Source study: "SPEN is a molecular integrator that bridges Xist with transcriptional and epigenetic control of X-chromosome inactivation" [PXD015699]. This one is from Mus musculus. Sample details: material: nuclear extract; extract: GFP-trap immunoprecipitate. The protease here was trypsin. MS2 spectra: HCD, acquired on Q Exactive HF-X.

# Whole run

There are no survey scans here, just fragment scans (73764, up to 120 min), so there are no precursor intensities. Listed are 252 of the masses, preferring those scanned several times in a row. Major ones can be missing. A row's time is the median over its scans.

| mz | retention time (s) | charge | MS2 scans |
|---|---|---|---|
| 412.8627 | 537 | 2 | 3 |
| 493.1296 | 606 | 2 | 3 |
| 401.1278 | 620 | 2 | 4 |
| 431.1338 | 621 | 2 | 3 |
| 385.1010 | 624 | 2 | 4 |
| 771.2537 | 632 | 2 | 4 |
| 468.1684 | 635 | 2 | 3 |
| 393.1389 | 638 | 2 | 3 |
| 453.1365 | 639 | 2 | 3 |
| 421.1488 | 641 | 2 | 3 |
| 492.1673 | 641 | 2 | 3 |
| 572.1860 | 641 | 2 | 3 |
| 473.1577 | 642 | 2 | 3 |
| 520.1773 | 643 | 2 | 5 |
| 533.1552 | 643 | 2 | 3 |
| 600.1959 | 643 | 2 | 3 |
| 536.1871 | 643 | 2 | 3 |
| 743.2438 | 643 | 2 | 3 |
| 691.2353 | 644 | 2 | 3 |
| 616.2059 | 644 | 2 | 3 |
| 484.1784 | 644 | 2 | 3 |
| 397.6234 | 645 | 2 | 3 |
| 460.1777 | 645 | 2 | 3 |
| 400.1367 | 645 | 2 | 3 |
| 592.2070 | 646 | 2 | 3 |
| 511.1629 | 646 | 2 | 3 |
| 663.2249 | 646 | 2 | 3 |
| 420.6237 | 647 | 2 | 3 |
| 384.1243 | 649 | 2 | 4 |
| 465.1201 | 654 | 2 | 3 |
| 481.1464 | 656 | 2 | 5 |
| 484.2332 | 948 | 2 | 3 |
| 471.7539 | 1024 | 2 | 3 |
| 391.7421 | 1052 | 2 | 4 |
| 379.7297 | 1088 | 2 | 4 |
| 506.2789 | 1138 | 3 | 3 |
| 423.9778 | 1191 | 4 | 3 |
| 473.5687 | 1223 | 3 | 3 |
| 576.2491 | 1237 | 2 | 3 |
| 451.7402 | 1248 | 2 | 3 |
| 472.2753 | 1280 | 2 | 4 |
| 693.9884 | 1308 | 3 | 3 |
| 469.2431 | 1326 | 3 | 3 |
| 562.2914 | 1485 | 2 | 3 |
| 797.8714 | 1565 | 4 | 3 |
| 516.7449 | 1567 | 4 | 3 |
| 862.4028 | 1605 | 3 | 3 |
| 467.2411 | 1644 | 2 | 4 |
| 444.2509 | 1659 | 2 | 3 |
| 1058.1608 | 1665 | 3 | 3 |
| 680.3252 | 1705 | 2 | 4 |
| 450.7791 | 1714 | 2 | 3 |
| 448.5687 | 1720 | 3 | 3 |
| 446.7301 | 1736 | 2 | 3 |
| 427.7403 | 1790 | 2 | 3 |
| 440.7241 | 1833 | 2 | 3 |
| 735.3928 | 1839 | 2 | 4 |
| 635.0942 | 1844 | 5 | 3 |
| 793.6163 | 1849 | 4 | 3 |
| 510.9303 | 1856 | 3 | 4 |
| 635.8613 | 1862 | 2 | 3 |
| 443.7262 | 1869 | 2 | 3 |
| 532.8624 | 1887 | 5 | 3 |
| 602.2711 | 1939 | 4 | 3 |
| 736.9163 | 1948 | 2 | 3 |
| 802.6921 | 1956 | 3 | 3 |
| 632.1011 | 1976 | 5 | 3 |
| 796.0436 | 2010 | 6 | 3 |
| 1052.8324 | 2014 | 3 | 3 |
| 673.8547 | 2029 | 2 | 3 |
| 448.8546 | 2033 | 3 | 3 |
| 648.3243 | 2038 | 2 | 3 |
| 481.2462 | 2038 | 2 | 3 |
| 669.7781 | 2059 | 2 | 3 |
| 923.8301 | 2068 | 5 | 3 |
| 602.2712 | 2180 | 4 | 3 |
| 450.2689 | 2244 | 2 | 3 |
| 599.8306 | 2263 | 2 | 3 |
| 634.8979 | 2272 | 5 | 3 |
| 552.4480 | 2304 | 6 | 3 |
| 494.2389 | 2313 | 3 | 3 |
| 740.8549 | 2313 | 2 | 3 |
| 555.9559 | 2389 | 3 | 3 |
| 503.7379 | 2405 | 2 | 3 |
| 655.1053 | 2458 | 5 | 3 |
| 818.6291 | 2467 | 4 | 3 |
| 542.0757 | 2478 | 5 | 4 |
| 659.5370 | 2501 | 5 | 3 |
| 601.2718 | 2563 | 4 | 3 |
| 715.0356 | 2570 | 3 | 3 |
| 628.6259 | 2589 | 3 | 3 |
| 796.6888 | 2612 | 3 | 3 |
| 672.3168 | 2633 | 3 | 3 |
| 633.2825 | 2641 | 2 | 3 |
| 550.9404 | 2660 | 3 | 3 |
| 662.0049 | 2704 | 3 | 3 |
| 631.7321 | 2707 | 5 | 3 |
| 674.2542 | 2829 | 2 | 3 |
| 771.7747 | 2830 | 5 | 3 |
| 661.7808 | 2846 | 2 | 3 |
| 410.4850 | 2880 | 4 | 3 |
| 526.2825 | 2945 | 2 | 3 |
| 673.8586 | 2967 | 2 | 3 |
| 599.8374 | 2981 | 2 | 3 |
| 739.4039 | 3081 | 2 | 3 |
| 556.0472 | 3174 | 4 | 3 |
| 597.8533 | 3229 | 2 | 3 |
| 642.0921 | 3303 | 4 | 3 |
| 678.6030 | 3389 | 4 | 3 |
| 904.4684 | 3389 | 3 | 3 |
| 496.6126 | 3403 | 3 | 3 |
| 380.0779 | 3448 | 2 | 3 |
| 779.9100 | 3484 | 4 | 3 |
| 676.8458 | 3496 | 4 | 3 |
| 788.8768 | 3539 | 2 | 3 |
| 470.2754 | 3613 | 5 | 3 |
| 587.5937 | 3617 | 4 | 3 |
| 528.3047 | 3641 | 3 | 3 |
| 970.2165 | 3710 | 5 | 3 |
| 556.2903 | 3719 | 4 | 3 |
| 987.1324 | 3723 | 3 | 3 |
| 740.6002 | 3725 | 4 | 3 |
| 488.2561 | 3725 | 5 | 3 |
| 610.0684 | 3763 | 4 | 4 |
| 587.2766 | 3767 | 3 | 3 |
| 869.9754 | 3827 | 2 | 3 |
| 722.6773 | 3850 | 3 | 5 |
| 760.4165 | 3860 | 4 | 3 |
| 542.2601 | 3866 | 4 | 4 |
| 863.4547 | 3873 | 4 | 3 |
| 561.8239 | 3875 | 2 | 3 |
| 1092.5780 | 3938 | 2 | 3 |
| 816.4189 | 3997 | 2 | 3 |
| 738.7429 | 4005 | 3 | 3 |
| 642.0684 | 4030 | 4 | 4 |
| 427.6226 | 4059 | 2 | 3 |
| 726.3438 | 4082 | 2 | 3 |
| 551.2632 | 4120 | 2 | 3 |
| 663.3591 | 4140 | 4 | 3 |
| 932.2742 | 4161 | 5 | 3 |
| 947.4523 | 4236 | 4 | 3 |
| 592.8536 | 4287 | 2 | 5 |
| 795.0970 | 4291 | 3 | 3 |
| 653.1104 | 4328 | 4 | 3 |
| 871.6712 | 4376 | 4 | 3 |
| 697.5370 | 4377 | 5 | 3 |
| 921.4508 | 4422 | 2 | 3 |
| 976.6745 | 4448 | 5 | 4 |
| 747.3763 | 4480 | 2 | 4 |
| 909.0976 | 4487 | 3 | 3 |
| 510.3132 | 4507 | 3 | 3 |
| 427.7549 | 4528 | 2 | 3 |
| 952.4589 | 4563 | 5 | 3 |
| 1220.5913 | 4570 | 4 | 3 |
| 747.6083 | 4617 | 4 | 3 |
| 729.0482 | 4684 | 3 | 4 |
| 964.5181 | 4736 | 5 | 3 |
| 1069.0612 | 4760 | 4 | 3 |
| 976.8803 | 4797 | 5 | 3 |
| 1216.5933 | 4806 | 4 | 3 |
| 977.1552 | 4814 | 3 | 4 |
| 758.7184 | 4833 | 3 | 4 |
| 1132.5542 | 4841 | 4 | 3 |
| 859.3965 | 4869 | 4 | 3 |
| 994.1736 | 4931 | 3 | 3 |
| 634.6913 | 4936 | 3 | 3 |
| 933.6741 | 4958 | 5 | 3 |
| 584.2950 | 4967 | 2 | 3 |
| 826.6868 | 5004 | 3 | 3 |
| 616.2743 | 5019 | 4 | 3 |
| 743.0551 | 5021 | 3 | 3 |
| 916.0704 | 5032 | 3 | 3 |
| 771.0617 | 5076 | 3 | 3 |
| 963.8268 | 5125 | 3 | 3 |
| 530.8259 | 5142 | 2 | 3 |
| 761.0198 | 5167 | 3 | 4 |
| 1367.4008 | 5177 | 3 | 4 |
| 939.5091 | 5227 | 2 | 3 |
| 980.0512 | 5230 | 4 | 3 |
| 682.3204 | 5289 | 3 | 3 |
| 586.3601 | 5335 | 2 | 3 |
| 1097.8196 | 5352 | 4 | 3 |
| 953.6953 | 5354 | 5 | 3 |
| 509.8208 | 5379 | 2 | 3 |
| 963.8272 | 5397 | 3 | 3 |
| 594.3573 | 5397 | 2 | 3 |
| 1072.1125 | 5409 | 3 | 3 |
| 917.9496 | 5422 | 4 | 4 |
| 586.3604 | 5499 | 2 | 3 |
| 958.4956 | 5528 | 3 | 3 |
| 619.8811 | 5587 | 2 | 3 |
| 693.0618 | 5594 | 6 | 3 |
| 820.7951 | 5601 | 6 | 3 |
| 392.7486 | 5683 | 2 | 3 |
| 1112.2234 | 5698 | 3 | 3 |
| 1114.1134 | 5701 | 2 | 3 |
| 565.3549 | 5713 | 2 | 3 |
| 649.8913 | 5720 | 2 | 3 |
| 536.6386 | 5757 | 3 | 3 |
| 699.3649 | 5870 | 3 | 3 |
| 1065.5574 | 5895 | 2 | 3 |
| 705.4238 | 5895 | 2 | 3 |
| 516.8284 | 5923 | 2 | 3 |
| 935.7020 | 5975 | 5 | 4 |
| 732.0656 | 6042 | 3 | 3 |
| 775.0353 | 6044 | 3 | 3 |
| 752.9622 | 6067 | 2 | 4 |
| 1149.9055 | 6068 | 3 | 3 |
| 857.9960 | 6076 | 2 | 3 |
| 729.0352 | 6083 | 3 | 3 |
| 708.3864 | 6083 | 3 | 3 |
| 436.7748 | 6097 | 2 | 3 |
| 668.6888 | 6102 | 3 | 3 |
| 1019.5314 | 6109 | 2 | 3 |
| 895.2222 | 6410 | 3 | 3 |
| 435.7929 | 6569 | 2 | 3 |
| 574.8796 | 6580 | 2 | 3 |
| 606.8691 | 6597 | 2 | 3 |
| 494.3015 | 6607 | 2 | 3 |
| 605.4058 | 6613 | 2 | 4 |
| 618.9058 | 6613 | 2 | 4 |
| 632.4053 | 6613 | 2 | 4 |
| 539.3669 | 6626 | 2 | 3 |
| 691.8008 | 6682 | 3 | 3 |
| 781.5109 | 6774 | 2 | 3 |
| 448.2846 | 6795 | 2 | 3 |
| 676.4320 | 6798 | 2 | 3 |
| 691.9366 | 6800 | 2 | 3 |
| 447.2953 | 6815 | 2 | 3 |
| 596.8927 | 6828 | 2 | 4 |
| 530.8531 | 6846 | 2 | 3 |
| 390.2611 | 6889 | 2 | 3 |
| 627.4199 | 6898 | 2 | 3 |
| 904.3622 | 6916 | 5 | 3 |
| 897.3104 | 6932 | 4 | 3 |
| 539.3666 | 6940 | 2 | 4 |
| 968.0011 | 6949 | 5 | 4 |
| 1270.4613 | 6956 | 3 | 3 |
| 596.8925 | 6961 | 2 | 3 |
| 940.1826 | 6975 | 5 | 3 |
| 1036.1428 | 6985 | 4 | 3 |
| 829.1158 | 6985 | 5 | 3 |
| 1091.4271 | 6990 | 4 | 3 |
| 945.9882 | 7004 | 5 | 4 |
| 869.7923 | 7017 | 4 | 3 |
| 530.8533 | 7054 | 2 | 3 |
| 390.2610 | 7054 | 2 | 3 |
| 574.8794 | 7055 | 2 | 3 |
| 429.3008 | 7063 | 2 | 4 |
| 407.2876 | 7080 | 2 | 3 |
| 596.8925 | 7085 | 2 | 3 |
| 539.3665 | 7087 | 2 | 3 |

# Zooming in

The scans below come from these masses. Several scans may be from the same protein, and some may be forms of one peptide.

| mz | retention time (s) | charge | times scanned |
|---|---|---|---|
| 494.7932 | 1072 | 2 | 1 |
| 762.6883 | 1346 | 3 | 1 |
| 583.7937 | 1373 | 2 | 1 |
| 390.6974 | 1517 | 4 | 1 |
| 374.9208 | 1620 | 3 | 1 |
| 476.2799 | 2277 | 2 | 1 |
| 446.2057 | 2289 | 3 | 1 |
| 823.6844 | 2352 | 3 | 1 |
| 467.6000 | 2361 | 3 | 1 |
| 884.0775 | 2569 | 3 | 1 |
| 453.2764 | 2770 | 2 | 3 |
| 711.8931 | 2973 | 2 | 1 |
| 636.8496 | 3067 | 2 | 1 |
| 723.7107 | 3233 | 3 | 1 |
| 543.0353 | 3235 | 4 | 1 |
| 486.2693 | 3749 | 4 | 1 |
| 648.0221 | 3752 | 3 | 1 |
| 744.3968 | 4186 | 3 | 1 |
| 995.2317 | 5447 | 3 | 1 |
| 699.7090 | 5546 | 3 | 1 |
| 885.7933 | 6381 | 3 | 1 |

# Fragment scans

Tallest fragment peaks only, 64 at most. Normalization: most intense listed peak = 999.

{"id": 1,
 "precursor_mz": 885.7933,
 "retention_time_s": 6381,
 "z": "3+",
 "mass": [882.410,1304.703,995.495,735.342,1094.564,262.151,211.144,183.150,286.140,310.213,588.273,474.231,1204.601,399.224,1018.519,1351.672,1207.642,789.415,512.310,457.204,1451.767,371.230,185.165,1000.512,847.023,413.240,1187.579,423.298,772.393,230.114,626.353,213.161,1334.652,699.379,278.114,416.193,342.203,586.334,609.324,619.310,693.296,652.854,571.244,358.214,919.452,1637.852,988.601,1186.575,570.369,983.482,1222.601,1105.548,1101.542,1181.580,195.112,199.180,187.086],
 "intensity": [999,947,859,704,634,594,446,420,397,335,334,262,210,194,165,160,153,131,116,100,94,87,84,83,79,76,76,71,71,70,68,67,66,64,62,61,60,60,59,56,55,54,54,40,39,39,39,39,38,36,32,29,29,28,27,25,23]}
Marked peaks: 882.410 [y7] | 1304.703 [y11] | 995.495 [y8] | 735.342 [y6] | 1094.564 [y9] | 262.151 [y2] | 211.144 [int. PI] | 183.150 [int. PI-CO] | 286.140 [b3] | 310.213 [int. PIV] | 588.273 [y5] | 474.231 [y4] | 1204.601 [b10] | 399.224 [b4] | 1018.519 [b9] | 1351.672 [b11] | 1207.642 [y10] | 789.415 [b7] | 512.310 [b5] | 457.204 [y4-NH3] | 1451.767 [y12] | 371.230 [a4] | 185.165 [int. IV-CO] | 1000.512 [b9-H2O] | 1187.579 [b10-NH3] | 423.298 [int. PIVI] | 772.393 [b7-NH3] | 230.114 [int. TQ] | 626.353 [b6] | 213.161 [int. IV] | 1334.652 [b11-NH3] | 278.114 [int. NY] | 416.193 [int. TQW] | 342.203 [int. DLL] | 609.324 [b6-NH3] | 652.854 [y11^2] | 571.244 [y5-NH3] | 358.214 [int. FPI] | 1637.852 [y13] | 570.369 [int. PIVIF]
What it could be:
1) AVDLLNYTQWFPIVIFFNPDSR (prob. 0.99)
Source protein: Tight junction protein 2 (Tjp2, Q9Z0U1)

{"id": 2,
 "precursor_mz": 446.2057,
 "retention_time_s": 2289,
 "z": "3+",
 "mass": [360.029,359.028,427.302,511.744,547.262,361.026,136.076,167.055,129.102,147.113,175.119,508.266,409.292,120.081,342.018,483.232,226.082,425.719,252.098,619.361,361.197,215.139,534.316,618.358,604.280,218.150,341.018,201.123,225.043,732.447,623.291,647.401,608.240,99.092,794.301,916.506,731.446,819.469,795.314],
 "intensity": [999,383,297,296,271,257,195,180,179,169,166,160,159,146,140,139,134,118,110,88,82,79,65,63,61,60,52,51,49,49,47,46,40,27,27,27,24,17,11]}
Marked peaks: 511.744 [y8^2] | 547.262 [y9^2] | 175.119 [y1] | 508.266 [y3] | 120.081 [imm F] | 483.232 [y7^2] | 226.082 [b2-H2O] | 425.719 [y6^2] | 361.197 [y2] | 604.280 [y10^2] | 623.291 [y4]
What it could be:
1) ENAGDRADFWR (prob. 0.99)
Source protein: Tight junction protein 2 (Tjp2, Q9Z0U1)

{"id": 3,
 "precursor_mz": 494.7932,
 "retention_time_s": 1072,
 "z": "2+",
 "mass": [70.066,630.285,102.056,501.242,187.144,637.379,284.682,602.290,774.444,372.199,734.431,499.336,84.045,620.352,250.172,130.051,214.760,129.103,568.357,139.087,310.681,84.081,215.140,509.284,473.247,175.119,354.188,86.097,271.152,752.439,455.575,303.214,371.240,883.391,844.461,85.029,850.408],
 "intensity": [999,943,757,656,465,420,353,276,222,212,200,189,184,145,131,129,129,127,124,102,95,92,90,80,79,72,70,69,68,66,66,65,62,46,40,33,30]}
Marked peaks: no ion series assigned
What it could be: none found

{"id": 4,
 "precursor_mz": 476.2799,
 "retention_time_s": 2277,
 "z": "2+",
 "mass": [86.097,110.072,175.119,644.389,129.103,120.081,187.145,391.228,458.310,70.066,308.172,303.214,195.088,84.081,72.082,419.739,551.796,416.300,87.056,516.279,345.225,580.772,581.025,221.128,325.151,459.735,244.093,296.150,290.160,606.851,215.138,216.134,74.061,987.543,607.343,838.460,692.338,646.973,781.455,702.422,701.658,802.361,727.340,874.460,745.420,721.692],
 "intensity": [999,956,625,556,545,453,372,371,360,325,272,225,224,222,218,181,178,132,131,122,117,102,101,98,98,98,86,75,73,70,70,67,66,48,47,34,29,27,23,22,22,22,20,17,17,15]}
Marked peaks: 86.097 [imm L/I] | 110.072 [imm H] | 175.119 [y1] | 644.389 [y5] | 391.228 [y6^2] | 458.310 [y4] | 308.172 [b3] | 195.088 [int. GH] | 72.082 [imm V] | 419.739 [y7^2] | 345.225 [y3] | 290.160 [b3-H2O] | 781.455 [y6]
What it could be:
1) LGHWLAVR (prob. 0.99)
Source protein: Tight junction protein 2 (Tjp2, Q9Z0U1)

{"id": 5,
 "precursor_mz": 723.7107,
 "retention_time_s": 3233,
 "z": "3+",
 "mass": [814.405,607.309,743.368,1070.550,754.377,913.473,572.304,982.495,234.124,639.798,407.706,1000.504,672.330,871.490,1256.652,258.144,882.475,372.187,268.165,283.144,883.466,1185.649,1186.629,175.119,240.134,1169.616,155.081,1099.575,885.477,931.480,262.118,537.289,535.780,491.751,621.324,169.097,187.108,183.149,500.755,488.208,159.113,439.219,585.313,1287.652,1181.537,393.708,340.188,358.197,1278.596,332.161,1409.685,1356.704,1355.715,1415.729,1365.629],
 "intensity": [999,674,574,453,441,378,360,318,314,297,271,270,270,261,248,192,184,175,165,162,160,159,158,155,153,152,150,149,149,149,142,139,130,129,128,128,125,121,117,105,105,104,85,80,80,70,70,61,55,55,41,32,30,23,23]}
Marked peaks: 814.405 [b8] | 607.309 [y5] | 743.368 [b7] | 1070.550 [y9] | 754.377 [y6] | 913.473 [b9] | 982.495 [b10-H2O] | 407.706 [b8^2] | 1000.504 [b10] | 672.330 [b6] | 1256.652 [y11] | 258.144 [y2-H2O] | 882.475 [y7] | 372.187 [b7^2] | 1169.616 [y10] | 1099.575 [b11] | 885.477 [a9] | 535.780 [y9^2] | 491.751 [b10-H2O^2] | 169.097 [int. PA] | 187.108 [int. VS] | 500.755 [b10^2] | 488.208 [b4] | 159.113 [int. VS-CO] | 439.219 [y3] | 585.313 [y10^2] | 1287.652 [b13] | 332.161 [int. PAY] | 1355.715 [y12]
What it could be:
1) SREDLAAAVSVSTKFPAYEK (prob. 0.99)
Source protein: Tight junction protein 2 (Tjp2, Q9Z0U1)

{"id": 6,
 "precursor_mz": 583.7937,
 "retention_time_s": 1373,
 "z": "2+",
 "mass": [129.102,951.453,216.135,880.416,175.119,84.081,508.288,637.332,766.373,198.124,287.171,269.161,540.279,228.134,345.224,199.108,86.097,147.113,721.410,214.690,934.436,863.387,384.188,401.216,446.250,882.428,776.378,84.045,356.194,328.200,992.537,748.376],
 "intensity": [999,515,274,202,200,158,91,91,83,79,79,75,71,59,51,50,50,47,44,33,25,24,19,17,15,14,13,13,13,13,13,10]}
Marked peaks: 951.453 [y8] | 216.135 [b2] | 880.416 [y7] | 175.119 [y1] | 84.081 [imm K-NH3] | 508.288 [y4] | 637.332 [y5] | 766.373 [y6] | 198.124 [b2-H2O] | 287.171 [b3] | 269.161 [b3-H2O] | 540.279 [y9^2] | 345.224 [y3] | 199.108 [b2-NH3] | 86.097 [imm L/I] | 934.436 [y8-NH3] | 863.387 [y7-NH3] | 384.188 [b4-NH3] | 401.216 [b4] | 84.045 [imm E-H2O] | 328.200 [y3-NH3]
What it could be:
1) SKANEEYGLR (prob. 0.99)
Source protein: Tight junction protein 2 (Tjp2, Q9Z0U1)

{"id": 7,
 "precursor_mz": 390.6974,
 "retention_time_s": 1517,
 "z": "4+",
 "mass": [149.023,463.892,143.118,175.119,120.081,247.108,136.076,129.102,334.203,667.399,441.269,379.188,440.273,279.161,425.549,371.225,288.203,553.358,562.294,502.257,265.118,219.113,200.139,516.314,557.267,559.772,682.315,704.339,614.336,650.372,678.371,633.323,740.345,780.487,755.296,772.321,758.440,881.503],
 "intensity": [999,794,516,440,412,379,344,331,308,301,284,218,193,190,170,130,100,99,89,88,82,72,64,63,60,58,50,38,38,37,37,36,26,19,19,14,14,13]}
Marked peaks: 463.892 [y11^3] | 143.118 [a2] | 175.119 [y1] | 120.081 [imm F] | 379.188 [y6^2] | 425.549 [y10^3] | 502.257 [y8^2] | 557.267 [b5] | 559.772 [y9^2] | 704.339 [b6] | 740.345 [y6-NH3]
What it could be:
1) GLDRDFVSRDHSR (prob. 0.99)
Source protein: Tight junction protein 2 (Tjp2, Q9Z0U1)

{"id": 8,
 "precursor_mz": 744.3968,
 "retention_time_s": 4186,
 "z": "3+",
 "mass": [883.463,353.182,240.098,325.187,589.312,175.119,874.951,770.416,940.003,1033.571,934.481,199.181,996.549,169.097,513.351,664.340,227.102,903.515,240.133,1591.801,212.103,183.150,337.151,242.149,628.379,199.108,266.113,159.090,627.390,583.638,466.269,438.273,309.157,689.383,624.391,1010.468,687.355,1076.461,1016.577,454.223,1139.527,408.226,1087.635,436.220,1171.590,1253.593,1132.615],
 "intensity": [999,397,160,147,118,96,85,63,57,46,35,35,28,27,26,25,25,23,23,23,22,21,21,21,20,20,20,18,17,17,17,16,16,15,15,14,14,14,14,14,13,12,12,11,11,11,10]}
Marked peaks: 883.463 [y15^2] | 353.182 [b3] | 240.098 [b2] | 325.187 [a3] | 175.119 [y1] | 874.951 [y15-NH3^2] | 770.416 [y13^2] | 940.003 [y16^2] | 996.549 [y17^2] | 513.351 [y4] | 664.340 [y11^2] | 227.102 [int. PE] | 212.103 [a2] | 242.149 [int. QL] | 199.108 [int. PE-CO] | 627.390 [y5] | 466.269 [b4] | 438.273 [a4]
What it could be:
1) [Gln->pyro-Glu]-QQLLPELVRNGDEENPLKR (prob. 0.99)
Source protein: RNA-binding protein 5 (Rbm5, Q91YE7)

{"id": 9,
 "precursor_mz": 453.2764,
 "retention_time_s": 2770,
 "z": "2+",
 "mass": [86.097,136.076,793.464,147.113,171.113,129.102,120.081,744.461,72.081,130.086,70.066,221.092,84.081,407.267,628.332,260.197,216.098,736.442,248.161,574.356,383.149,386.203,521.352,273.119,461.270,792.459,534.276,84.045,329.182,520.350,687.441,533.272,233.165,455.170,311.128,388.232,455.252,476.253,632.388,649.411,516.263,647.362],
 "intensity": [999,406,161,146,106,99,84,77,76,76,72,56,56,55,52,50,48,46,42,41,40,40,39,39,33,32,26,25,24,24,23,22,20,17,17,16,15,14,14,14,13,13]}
Marked peaks: 86.097 [imm L/I] | 147.113 [y1] | 171.113 [b2] | 129.102 [y1-H2O] | 120.081 [imm F] | 130.086 [y1-NH3] | 84.081 [imm K-NH3] | 407.267 [y3] | 260.197 [y2] | 216.098 [int. SQ] | 386.203 [b4] | 273.119 [int. GSQ] | 792.459 [y7] | 84.045 [imm Q-NH3] | 329.182 [int. SQI] | 520.350 [y4] | 476.253 [int. SQIF]
What it could be:
1) LGSQIFIK (prob. 0.99)
Source protein: Tight junction protein 2 (Tjp2, Q9Z0U1) (or a close relative)

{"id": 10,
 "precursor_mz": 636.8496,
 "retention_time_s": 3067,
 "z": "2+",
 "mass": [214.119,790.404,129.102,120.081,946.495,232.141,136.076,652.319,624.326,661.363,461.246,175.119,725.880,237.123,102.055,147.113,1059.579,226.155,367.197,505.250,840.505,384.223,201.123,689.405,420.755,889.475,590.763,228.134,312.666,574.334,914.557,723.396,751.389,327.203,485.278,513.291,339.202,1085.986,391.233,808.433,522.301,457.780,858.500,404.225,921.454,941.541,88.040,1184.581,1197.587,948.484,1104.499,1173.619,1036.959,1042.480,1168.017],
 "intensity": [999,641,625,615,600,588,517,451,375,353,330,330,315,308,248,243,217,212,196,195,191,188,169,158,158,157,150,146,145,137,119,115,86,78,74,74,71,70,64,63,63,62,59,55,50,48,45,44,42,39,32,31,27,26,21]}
Marked peaks: 214.119 [b2] | 790.404 [y8] | 946.495 [y10] | 661.363 [y7] | 461.246 [y5] | 175.119 [y1] | 102.055 [imm E] | 1059.579 [y11] | 367.197 [b4-NH3] | 384.223 [b4] | 889.475 [y9] | 228.134 [int. LGG] | 574.334 [y6] | 327.203 [b3] | 404.225 [y4] | 1173.619 [y12]
What it could be:
1) VNLGVESLGGATR (prob. 0.99)
Source protein: E3 SUMO-protein ligase ZNF451 (Znf451, Q8C0P7)

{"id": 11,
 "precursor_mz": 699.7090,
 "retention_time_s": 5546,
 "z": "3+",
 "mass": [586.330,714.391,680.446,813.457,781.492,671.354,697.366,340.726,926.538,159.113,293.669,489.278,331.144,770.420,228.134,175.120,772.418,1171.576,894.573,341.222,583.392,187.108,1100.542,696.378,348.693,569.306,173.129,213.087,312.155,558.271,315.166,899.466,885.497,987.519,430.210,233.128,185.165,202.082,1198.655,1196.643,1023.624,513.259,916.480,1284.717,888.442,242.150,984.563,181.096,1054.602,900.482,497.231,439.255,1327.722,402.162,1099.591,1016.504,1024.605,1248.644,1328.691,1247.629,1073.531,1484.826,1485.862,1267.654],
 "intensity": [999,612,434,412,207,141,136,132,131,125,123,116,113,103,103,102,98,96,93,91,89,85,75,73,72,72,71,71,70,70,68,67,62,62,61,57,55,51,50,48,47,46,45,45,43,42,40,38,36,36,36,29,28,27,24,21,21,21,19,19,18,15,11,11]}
Marked peaks: no ion series assigned
What it could be: not identified

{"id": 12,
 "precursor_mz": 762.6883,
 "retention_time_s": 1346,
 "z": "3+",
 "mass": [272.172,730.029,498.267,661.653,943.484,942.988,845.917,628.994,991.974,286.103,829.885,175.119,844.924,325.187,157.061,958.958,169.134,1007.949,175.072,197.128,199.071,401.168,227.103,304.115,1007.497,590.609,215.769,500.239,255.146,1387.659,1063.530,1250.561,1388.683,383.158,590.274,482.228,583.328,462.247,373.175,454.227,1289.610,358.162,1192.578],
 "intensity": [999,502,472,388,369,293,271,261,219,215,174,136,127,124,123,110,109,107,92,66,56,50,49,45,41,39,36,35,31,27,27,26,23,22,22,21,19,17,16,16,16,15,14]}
Marked peaks: 272.172 [y2] | 730.029 [parent-H3PO4^3] | 498.267 [y4] | 661.653 [y16^3] | 943.484 [y16-H3PO4^2 13C] | 942.988 [y16-H3PO4^2] | 845.917 [b15-H3PO4^2] | 991.974 [y16^2] | 286.103 [b3-H2O] | 829.885 [y13^2] | 175.119 [y1] | 844.924 [y14-H3PO4^2] | 325.187 [int. PVQ] | 157.061 [b2-H2O] | 958.958 [b17-H3PO4^2] | 169.134 [int. PV-CO] | 1007.949 [b17^2] | 175.072 [b2] | 197.128 [int. PV] | 401.168 [b4] | 227.103 [int. EP] | 304.115 [b3] | 1007.497 [b18-H3PO4^2] | 500.239 [b5] | 255.146 [y2-NH3] | 1250.561 [b11] | 383.158 [b4-H2O] | 482.228 [b5-H2O] | 583.328 [y10-H3PO4^2] | 462.247 [int. PVQH] | 373.175 [a4] | 454.227 [int. EPVQ]
What it could be:
1) SSEPVQHEENIRKSS[Phospho]PEPR (prob. 0.85)
2) SSEPVQHEENIRKS[Phospho]SPEPR (prob. 0.10)
Source protein: Tight junction protein 2 (Tjp2, Q9Z0U1)

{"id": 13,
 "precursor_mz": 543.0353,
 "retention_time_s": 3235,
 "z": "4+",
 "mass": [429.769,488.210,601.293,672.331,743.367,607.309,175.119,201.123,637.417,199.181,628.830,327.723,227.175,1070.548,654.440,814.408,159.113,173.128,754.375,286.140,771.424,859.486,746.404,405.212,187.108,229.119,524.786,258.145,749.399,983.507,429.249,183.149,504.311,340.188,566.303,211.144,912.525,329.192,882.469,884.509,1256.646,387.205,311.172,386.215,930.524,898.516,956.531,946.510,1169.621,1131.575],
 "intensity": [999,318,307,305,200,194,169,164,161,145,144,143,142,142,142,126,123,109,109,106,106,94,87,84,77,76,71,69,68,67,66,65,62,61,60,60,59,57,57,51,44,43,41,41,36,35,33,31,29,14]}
The same neutral mass as scan 5, at another charge and at about the same time. Shared peaks include that scan's b7, b8, y5, y6, y7, y9, y10 and y11.
Marked peaks: 488.210 [b4] | 601.293 [b5] | 672.331 [b6] | 743.367 [b7] | 607.309 [y5] | 628.830 [y11^2] | 1070.548 [y9] | 814.408 [b8] | 754.375 [y6] | 258.145 [y2-H2O] | 749.399 [y14^2] | 983.507 [y8] | 882.469 [y7] | 1256.646 [y11] | 1169.621 [y10]
What it could be:
1) SREDLAAAVSVSTKFPAYEK (prob. 0.99)
Source protein: Tight junction protein 2 (Tjp2, Q9Z0U1)

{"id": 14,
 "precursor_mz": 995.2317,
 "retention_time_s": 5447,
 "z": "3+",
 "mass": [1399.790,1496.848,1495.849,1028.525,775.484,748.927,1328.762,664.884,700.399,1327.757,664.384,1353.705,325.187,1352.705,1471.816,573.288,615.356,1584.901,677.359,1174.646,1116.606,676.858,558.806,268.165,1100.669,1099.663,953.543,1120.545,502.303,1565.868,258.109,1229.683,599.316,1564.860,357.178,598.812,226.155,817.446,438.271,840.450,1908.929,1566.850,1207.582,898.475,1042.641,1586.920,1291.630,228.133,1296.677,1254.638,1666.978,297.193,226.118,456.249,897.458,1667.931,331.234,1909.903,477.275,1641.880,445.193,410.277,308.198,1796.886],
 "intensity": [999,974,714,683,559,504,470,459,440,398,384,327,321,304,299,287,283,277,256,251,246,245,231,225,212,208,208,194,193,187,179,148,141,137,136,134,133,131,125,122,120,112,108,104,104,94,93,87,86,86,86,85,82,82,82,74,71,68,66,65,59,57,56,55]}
Marked peaks: 1399.790 [y13] | 1496.848 [y14-NH3 13C] | 1495.849 [y14-NH3] | 700.399 [y13^2] | 1471.816 [b13] | 1584.901 [b14] | 1174.646 [y11] | 1116.606 [b10] | 558.806 [b10^2] | 953.543 [b9] | 1229.683 [b11] | 477.275 [b9^2]
What it could be:
1) GLVREDAVLYLLEIPKGETVTILAQSR (prob. 0.90)
Source protein: Tight junction protein 2 (Tjp2, Q9Z0U1)

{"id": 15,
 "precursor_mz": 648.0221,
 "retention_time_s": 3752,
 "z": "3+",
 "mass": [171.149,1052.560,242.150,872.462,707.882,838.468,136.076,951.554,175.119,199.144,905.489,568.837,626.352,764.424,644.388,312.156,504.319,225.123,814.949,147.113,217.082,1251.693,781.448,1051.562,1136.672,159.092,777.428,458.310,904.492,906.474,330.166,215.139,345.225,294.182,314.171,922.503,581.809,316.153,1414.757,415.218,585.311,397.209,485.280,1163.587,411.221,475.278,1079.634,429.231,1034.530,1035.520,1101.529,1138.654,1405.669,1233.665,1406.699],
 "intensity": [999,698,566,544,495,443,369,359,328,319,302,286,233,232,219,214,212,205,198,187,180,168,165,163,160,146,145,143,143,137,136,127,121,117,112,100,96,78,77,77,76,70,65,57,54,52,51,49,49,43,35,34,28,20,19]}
Against scan 4, this peptide measures about 990.50 Da heavier. Recurring here: scan 4's y1, y3, y4, y5 and y6.
Marked peaks: 171.149 [a2] | 872.462 [y15^2] | 707.882 [y12^2] | 838.468 [y7] | 136.076 [imm Y] | 951.554 [y8] | 175.119 [y1] | 199.144 [b2] | 568.837 [y10^2] | 626.352 [y11^2] | 764.424 [y13^2] | 644.388 [y5] | 312.156 [int. DTL-H2O] | 814.949 [y14^2] | 217.082 [int. DT] | 1251.693 [y11] | 781.448 [y6] | 1136.672 [y10] | 159.092 [imm W] | 458.310 [y4] | 330.166 [int. DTL] | 215.139 [int. TL] | 345.225 [y3] | 314.171 [b3] | 316.153 [int. VDT] | 1414.757 [y12] | 415.218 [b4] | 397.209 [b4-H2O] | 411.221 [y7-NH3^2] | 429.231 [int. VDTL]
What it could be:
1) VVDTLYDGKLGHWLAVR (prob. 0.99)
Source protein: Tight junction protein 2 (Tjp2, Q9Z0U1)

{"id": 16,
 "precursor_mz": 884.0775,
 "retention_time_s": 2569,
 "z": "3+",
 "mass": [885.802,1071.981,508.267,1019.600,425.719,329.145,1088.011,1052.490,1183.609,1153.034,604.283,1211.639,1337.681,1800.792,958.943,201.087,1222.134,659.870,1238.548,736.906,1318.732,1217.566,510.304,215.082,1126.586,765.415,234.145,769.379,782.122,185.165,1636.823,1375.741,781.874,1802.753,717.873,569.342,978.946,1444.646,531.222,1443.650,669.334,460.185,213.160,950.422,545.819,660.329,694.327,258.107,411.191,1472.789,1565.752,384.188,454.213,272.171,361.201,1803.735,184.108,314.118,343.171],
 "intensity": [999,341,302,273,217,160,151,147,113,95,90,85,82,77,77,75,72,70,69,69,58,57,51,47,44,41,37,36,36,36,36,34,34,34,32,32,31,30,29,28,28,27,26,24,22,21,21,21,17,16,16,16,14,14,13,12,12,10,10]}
Against scan 2, the neutral mass is about 1313.62 Da heavier. Shared peaks include scan 2's y2, y3, y6^2 and y10^2.
Marked peaks: 1071.981 [b20^2] | 508.267 [y3] | 425.719 [y6^2] | 329.145 [b3] | 1153.034 [y20-NH3^2] | 604.283 [y10^2] | 1800.792 [b17] | 958.943 [y16-NH3^2] | 201.087 [b2] | 1238.548 [b22^2] | 978.946 [b18^2] | 1444.646 [b13 13C] | 531.222 [b5] | 1443.650 [b13] | 460.185 [b4] | 694.327 [y5] | 361.201 [y2] | 343.171 [int. DRA]
What it could be:
1) AEQMASVQNAQRENAGDRADFWR (prob. 0.90)
Source protein: Tight junction protein 2 (Tjp2, Q9Z0U1)

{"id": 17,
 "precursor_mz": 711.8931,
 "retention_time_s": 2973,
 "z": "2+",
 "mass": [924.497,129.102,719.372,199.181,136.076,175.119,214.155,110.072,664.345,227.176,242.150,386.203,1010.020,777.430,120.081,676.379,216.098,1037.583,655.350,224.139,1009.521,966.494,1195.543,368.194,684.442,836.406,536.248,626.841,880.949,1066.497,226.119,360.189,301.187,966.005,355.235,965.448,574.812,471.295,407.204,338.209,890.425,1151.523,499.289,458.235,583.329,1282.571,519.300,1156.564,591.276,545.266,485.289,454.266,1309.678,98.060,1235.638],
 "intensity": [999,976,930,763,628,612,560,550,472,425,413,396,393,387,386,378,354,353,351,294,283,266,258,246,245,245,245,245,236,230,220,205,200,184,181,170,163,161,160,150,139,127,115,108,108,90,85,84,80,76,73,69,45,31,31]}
Relative to scan 9, this peptide measures about 517.23 Da heavier. The peaks in common include that scan's b4. Shifted by that mass: that scan's y1 to 664.345 (y5 here), y2 to 777.430 (y6 here), y3 to 924.497 (y7 here), y4 to 1037.583 (y8 here).
Marked peaks: 924.497 [y7] | 175.119 [y1] | 664.345 [y5] | 386.203 [b4] | 777.430 [y6] | 120.081 [imm F] | 1037.583 [y8] | 655.350 [y11^2] | 368.194 [b4-H2O] | 536.248 [y4] | 626.841 [y10^2] | 574.812 [y9-NH3^2] | 471.295 [a5] | 407.204 [y3] | 499.289 [b5] | 583.329 [y9^2] | 519.300 [y8^2] | 1235.638 [y10-NH3]
What it could be:
1) LGSQIFIKEMTR (prob. 0.99)
Source protein: Tight junction protein 2 (Tjp2, Q9Z0U1)

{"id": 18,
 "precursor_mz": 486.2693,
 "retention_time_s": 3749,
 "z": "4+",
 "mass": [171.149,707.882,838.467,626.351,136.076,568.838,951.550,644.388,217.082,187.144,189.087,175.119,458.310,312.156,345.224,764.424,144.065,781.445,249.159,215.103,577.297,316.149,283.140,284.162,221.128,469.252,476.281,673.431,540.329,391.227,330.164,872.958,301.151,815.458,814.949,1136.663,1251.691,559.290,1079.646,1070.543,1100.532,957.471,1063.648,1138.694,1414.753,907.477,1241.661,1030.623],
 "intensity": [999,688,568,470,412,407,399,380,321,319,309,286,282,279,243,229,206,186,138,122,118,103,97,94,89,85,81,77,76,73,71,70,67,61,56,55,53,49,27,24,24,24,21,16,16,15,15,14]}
The same neutral mass as scan 15, at another charge and at about the same time. Recurring here: scan 15's y10, y10^2, y11, y11^2, y12, y12^2, y13^2 and y14^2.
Marked peaks: 171.149 [a2] | 707.882 [y12^2] | 838.467 [y7] | 626.351 [y11^2] | 136.076 [imm Y] | 568.838 [y10^2] | 951.550 [y8] | 644.388 [y5] | 217.082 [int. DT] | 189.087 [int. DT-CO] | 175.119 [y1] | 458.310 [y4] | 312.156 [int. DTL-H2O] | 345.224 [y3] | 764.424 [y13^2] | 781.445 [y6] | 215.103 [int. VD] | 316.149 [int. VDT] | 476.281 [y8^2] | 540.329 [y9^2] | 391.227 [y6^2] | 330.164 [int. DTL] | 301.151 [int. DGK] | 815.458 [y14^2 13C] | 814.949 [y14^2] | 1136.663 [y10] | 1251.691 [y11] | 1079.646 [y9] | 1414.753 [y12]
What it could be:
1) VVDTLYDGKLGHWLAVR (prob. 0.98)
Source protein: Tight junction protein 2 (Tjp2, Q9Z0U1)

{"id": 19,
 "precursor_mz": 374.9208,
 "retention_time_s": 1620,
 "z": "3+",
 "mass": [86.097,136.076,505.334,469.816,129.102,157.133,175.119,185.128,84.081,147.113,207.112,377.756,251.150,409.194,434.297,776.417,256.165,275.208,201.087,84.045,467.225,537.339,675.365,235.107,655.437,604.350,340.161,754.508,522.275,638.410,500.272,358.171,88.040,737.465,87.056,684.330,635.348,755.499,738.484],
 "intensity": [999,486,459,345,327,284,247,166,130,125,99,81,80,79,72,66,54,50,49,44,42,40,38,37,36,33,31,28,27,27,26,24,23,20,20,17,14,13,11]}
Marked peaks: 86.097 [imm L/I] | 505.334 [y9^2] | 469.816 [y8^2] | 157.133 [a2] | 175.119 [y1] | 185.128 [b2] | 84.081 [imm K-NH3] | 377.756 [y6^2] | 434.297 [y7^2] | 256.165 [b3] | 655.437 [y5] | 754.508 [y6] | 638.410 [y5-NH3]
What it could be:
1) IAAIVVKRPR (prob. 0.99)
Source protein: Tight junction protein 2 (Tjp2, Q9Z0U1)

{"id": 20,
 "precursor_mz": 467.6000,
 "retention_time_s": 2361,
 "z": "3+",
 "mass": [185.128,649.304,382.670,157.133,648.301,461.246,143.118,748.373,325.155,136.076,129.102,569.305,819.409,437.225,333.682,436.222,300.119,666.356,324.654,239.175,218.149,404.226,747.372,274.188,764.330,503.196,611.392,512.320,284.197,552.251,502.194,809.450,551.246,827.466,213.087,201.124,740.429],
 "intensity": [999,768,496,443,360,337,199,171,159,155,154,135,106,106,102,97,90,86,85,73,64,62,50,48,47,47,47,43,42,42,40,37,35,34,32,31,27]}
Against scan 10, the neutral mass is about 128.09 Da heavier. Shared peaks include that scan's y4 and y5. Shifted by that mass: that scan's b4 to 512.320 (b5 here).
Marked peaks: 461.246 [y5] | 404.226 [y4] | 611.392 [b6] | 512.320 [b5] | 809.450 [b8-H2O] | 827.466 [b8] | 740.429 [b7]
What it could be:
1) KVNLGVESLGGATR (prob. 0.90)
Source protein: E3 SUMO-protein ligase ZNF451 (Znf451, Q8C0P7)

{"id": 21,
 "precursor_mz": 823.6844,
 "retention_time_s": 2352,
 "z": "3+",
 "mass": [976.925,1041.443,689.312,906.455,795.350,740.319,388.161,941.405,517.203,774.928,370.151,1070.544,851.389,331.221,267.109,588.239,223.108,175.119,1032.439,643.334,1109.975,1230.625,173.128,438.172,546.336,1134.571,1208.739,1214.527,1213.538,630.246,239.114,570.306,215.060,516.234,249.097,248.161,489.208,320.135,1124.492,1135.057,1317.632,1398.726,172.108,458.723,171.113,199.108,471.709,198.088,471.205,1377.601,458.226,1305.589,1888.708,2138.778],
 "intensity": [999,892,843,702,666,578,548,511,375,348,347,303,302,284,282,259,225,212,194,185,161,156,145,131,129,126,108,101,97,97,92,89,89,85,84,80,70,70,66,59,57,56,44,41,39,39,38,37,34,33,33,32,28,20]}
Marked peaks: 976.925 [y17^2] | 1041.443 [y18^2] | 689.312 [y12^2] | 795.350 [y14^2] | 740.319 [y19^3] | 388.161 [b3] | 941.405 [y16^2] | 517.203 [b4] | 370.151 [b3-H2O] | 331.221 [y2] | 267.109 [int. HE] | 588.239 [b5] | 223.108 [a2] | 175.119 [y1] | 1032.439 [y18-H2O^2] | 1109.975 [y19^2] | 239.114 [int. HE-CO] | 249.097 [int. HE-H2O] | 489.208 [b8^2] | 1377.601 [y12]
What it could be:
1) SYHEAYEPDYGGGYSPSYDRR (prob. 0.90)
Source protein: Tight junction protein 2 (Tjp2, Q9Z0U1)

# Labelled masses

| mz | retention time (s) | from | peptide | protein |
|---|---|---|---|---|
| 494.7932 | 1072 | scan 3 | unlabelled | - |
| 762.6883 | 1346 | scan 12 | SSEPVQHEENIRKSS[Phospho]PEPR (site uncertain) | Tjp2 |
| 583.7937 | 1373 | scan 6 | SKANEEYGLR | Tjp2 |
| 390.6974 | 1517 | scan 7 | GLDRDFVSRDHSR | Tjp2 |
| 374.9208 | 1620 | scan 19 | IAAIVVKRPR | Tjp2 |
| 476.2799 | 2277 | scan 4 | LGHWLAVR | Tjp2 |
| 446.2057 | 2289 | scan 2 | ENAGDRADFWR | Tjp2 |
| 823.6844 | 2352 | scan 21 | SYHEAYEPDYGGGYSPSYDRR | Tjp2 |
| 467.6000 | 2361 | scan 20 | KVNLGVESLGGATR | Znf451 |
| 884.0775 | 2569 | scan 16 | AEQMASVQNAQRENAGDRADFWR | Tjp2 |
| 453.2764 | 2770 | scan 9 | LGSQIFIK | Tjp2 (or a close relative) |
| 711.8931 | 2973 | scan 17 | LGSQIFIKEMTR | Tjp2 |
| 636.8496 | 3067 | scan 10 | VNLGVESLGGATR | Znf451 |
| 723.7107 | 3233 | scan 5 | SREDLAAAVSVSTKFPAYEK | Tjp2 |
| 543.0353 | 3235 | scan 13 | SREDLAAAVSVSTKFPAYEK | Tjp2 |
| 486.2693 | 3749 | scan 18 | VVDTLYDGKLGHWLAVR | Tjp2 |
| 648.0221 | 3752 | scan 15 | VVDTLYDGKLGHWLAVR | Tjp2 |
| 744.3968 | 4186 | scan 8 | [Gln->pyro-Glu]-QQLLPELVRNGDEENPLKR | Rbm5 |
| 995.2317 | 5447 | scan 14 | GLVREDAVLYLLEIPKGETVTILAQSR | Tjp2 |
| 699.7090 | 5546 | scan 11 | unlabelled | - |
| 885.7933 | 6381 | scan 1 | AVDLLNYTQWFPIVIFFNPDSR | Tjp2 |

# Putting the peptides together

- Scans 1, 2, 4, 5, 6, 7, 9, 12, 13, 14, 15, 16, 17, 18, 19 and 21: 14 peptides of Tight junction protein 2 (Tjp2, Q9Z0U1). These scans cover residues 88-97, 198-210, 225-245, 293-314, 545-571, 613-629, 645-667, 684-703, 779-800 and 934-952 of its 1167 residues. 1 of the peptides could also come from a close relative.
- Scans 10 and 20: 2 peptides of E3 SUMO-protein ligase ZNF451 (Znf451, Q8C0P7). These scans cover residues 444-457 of its 1056 residues.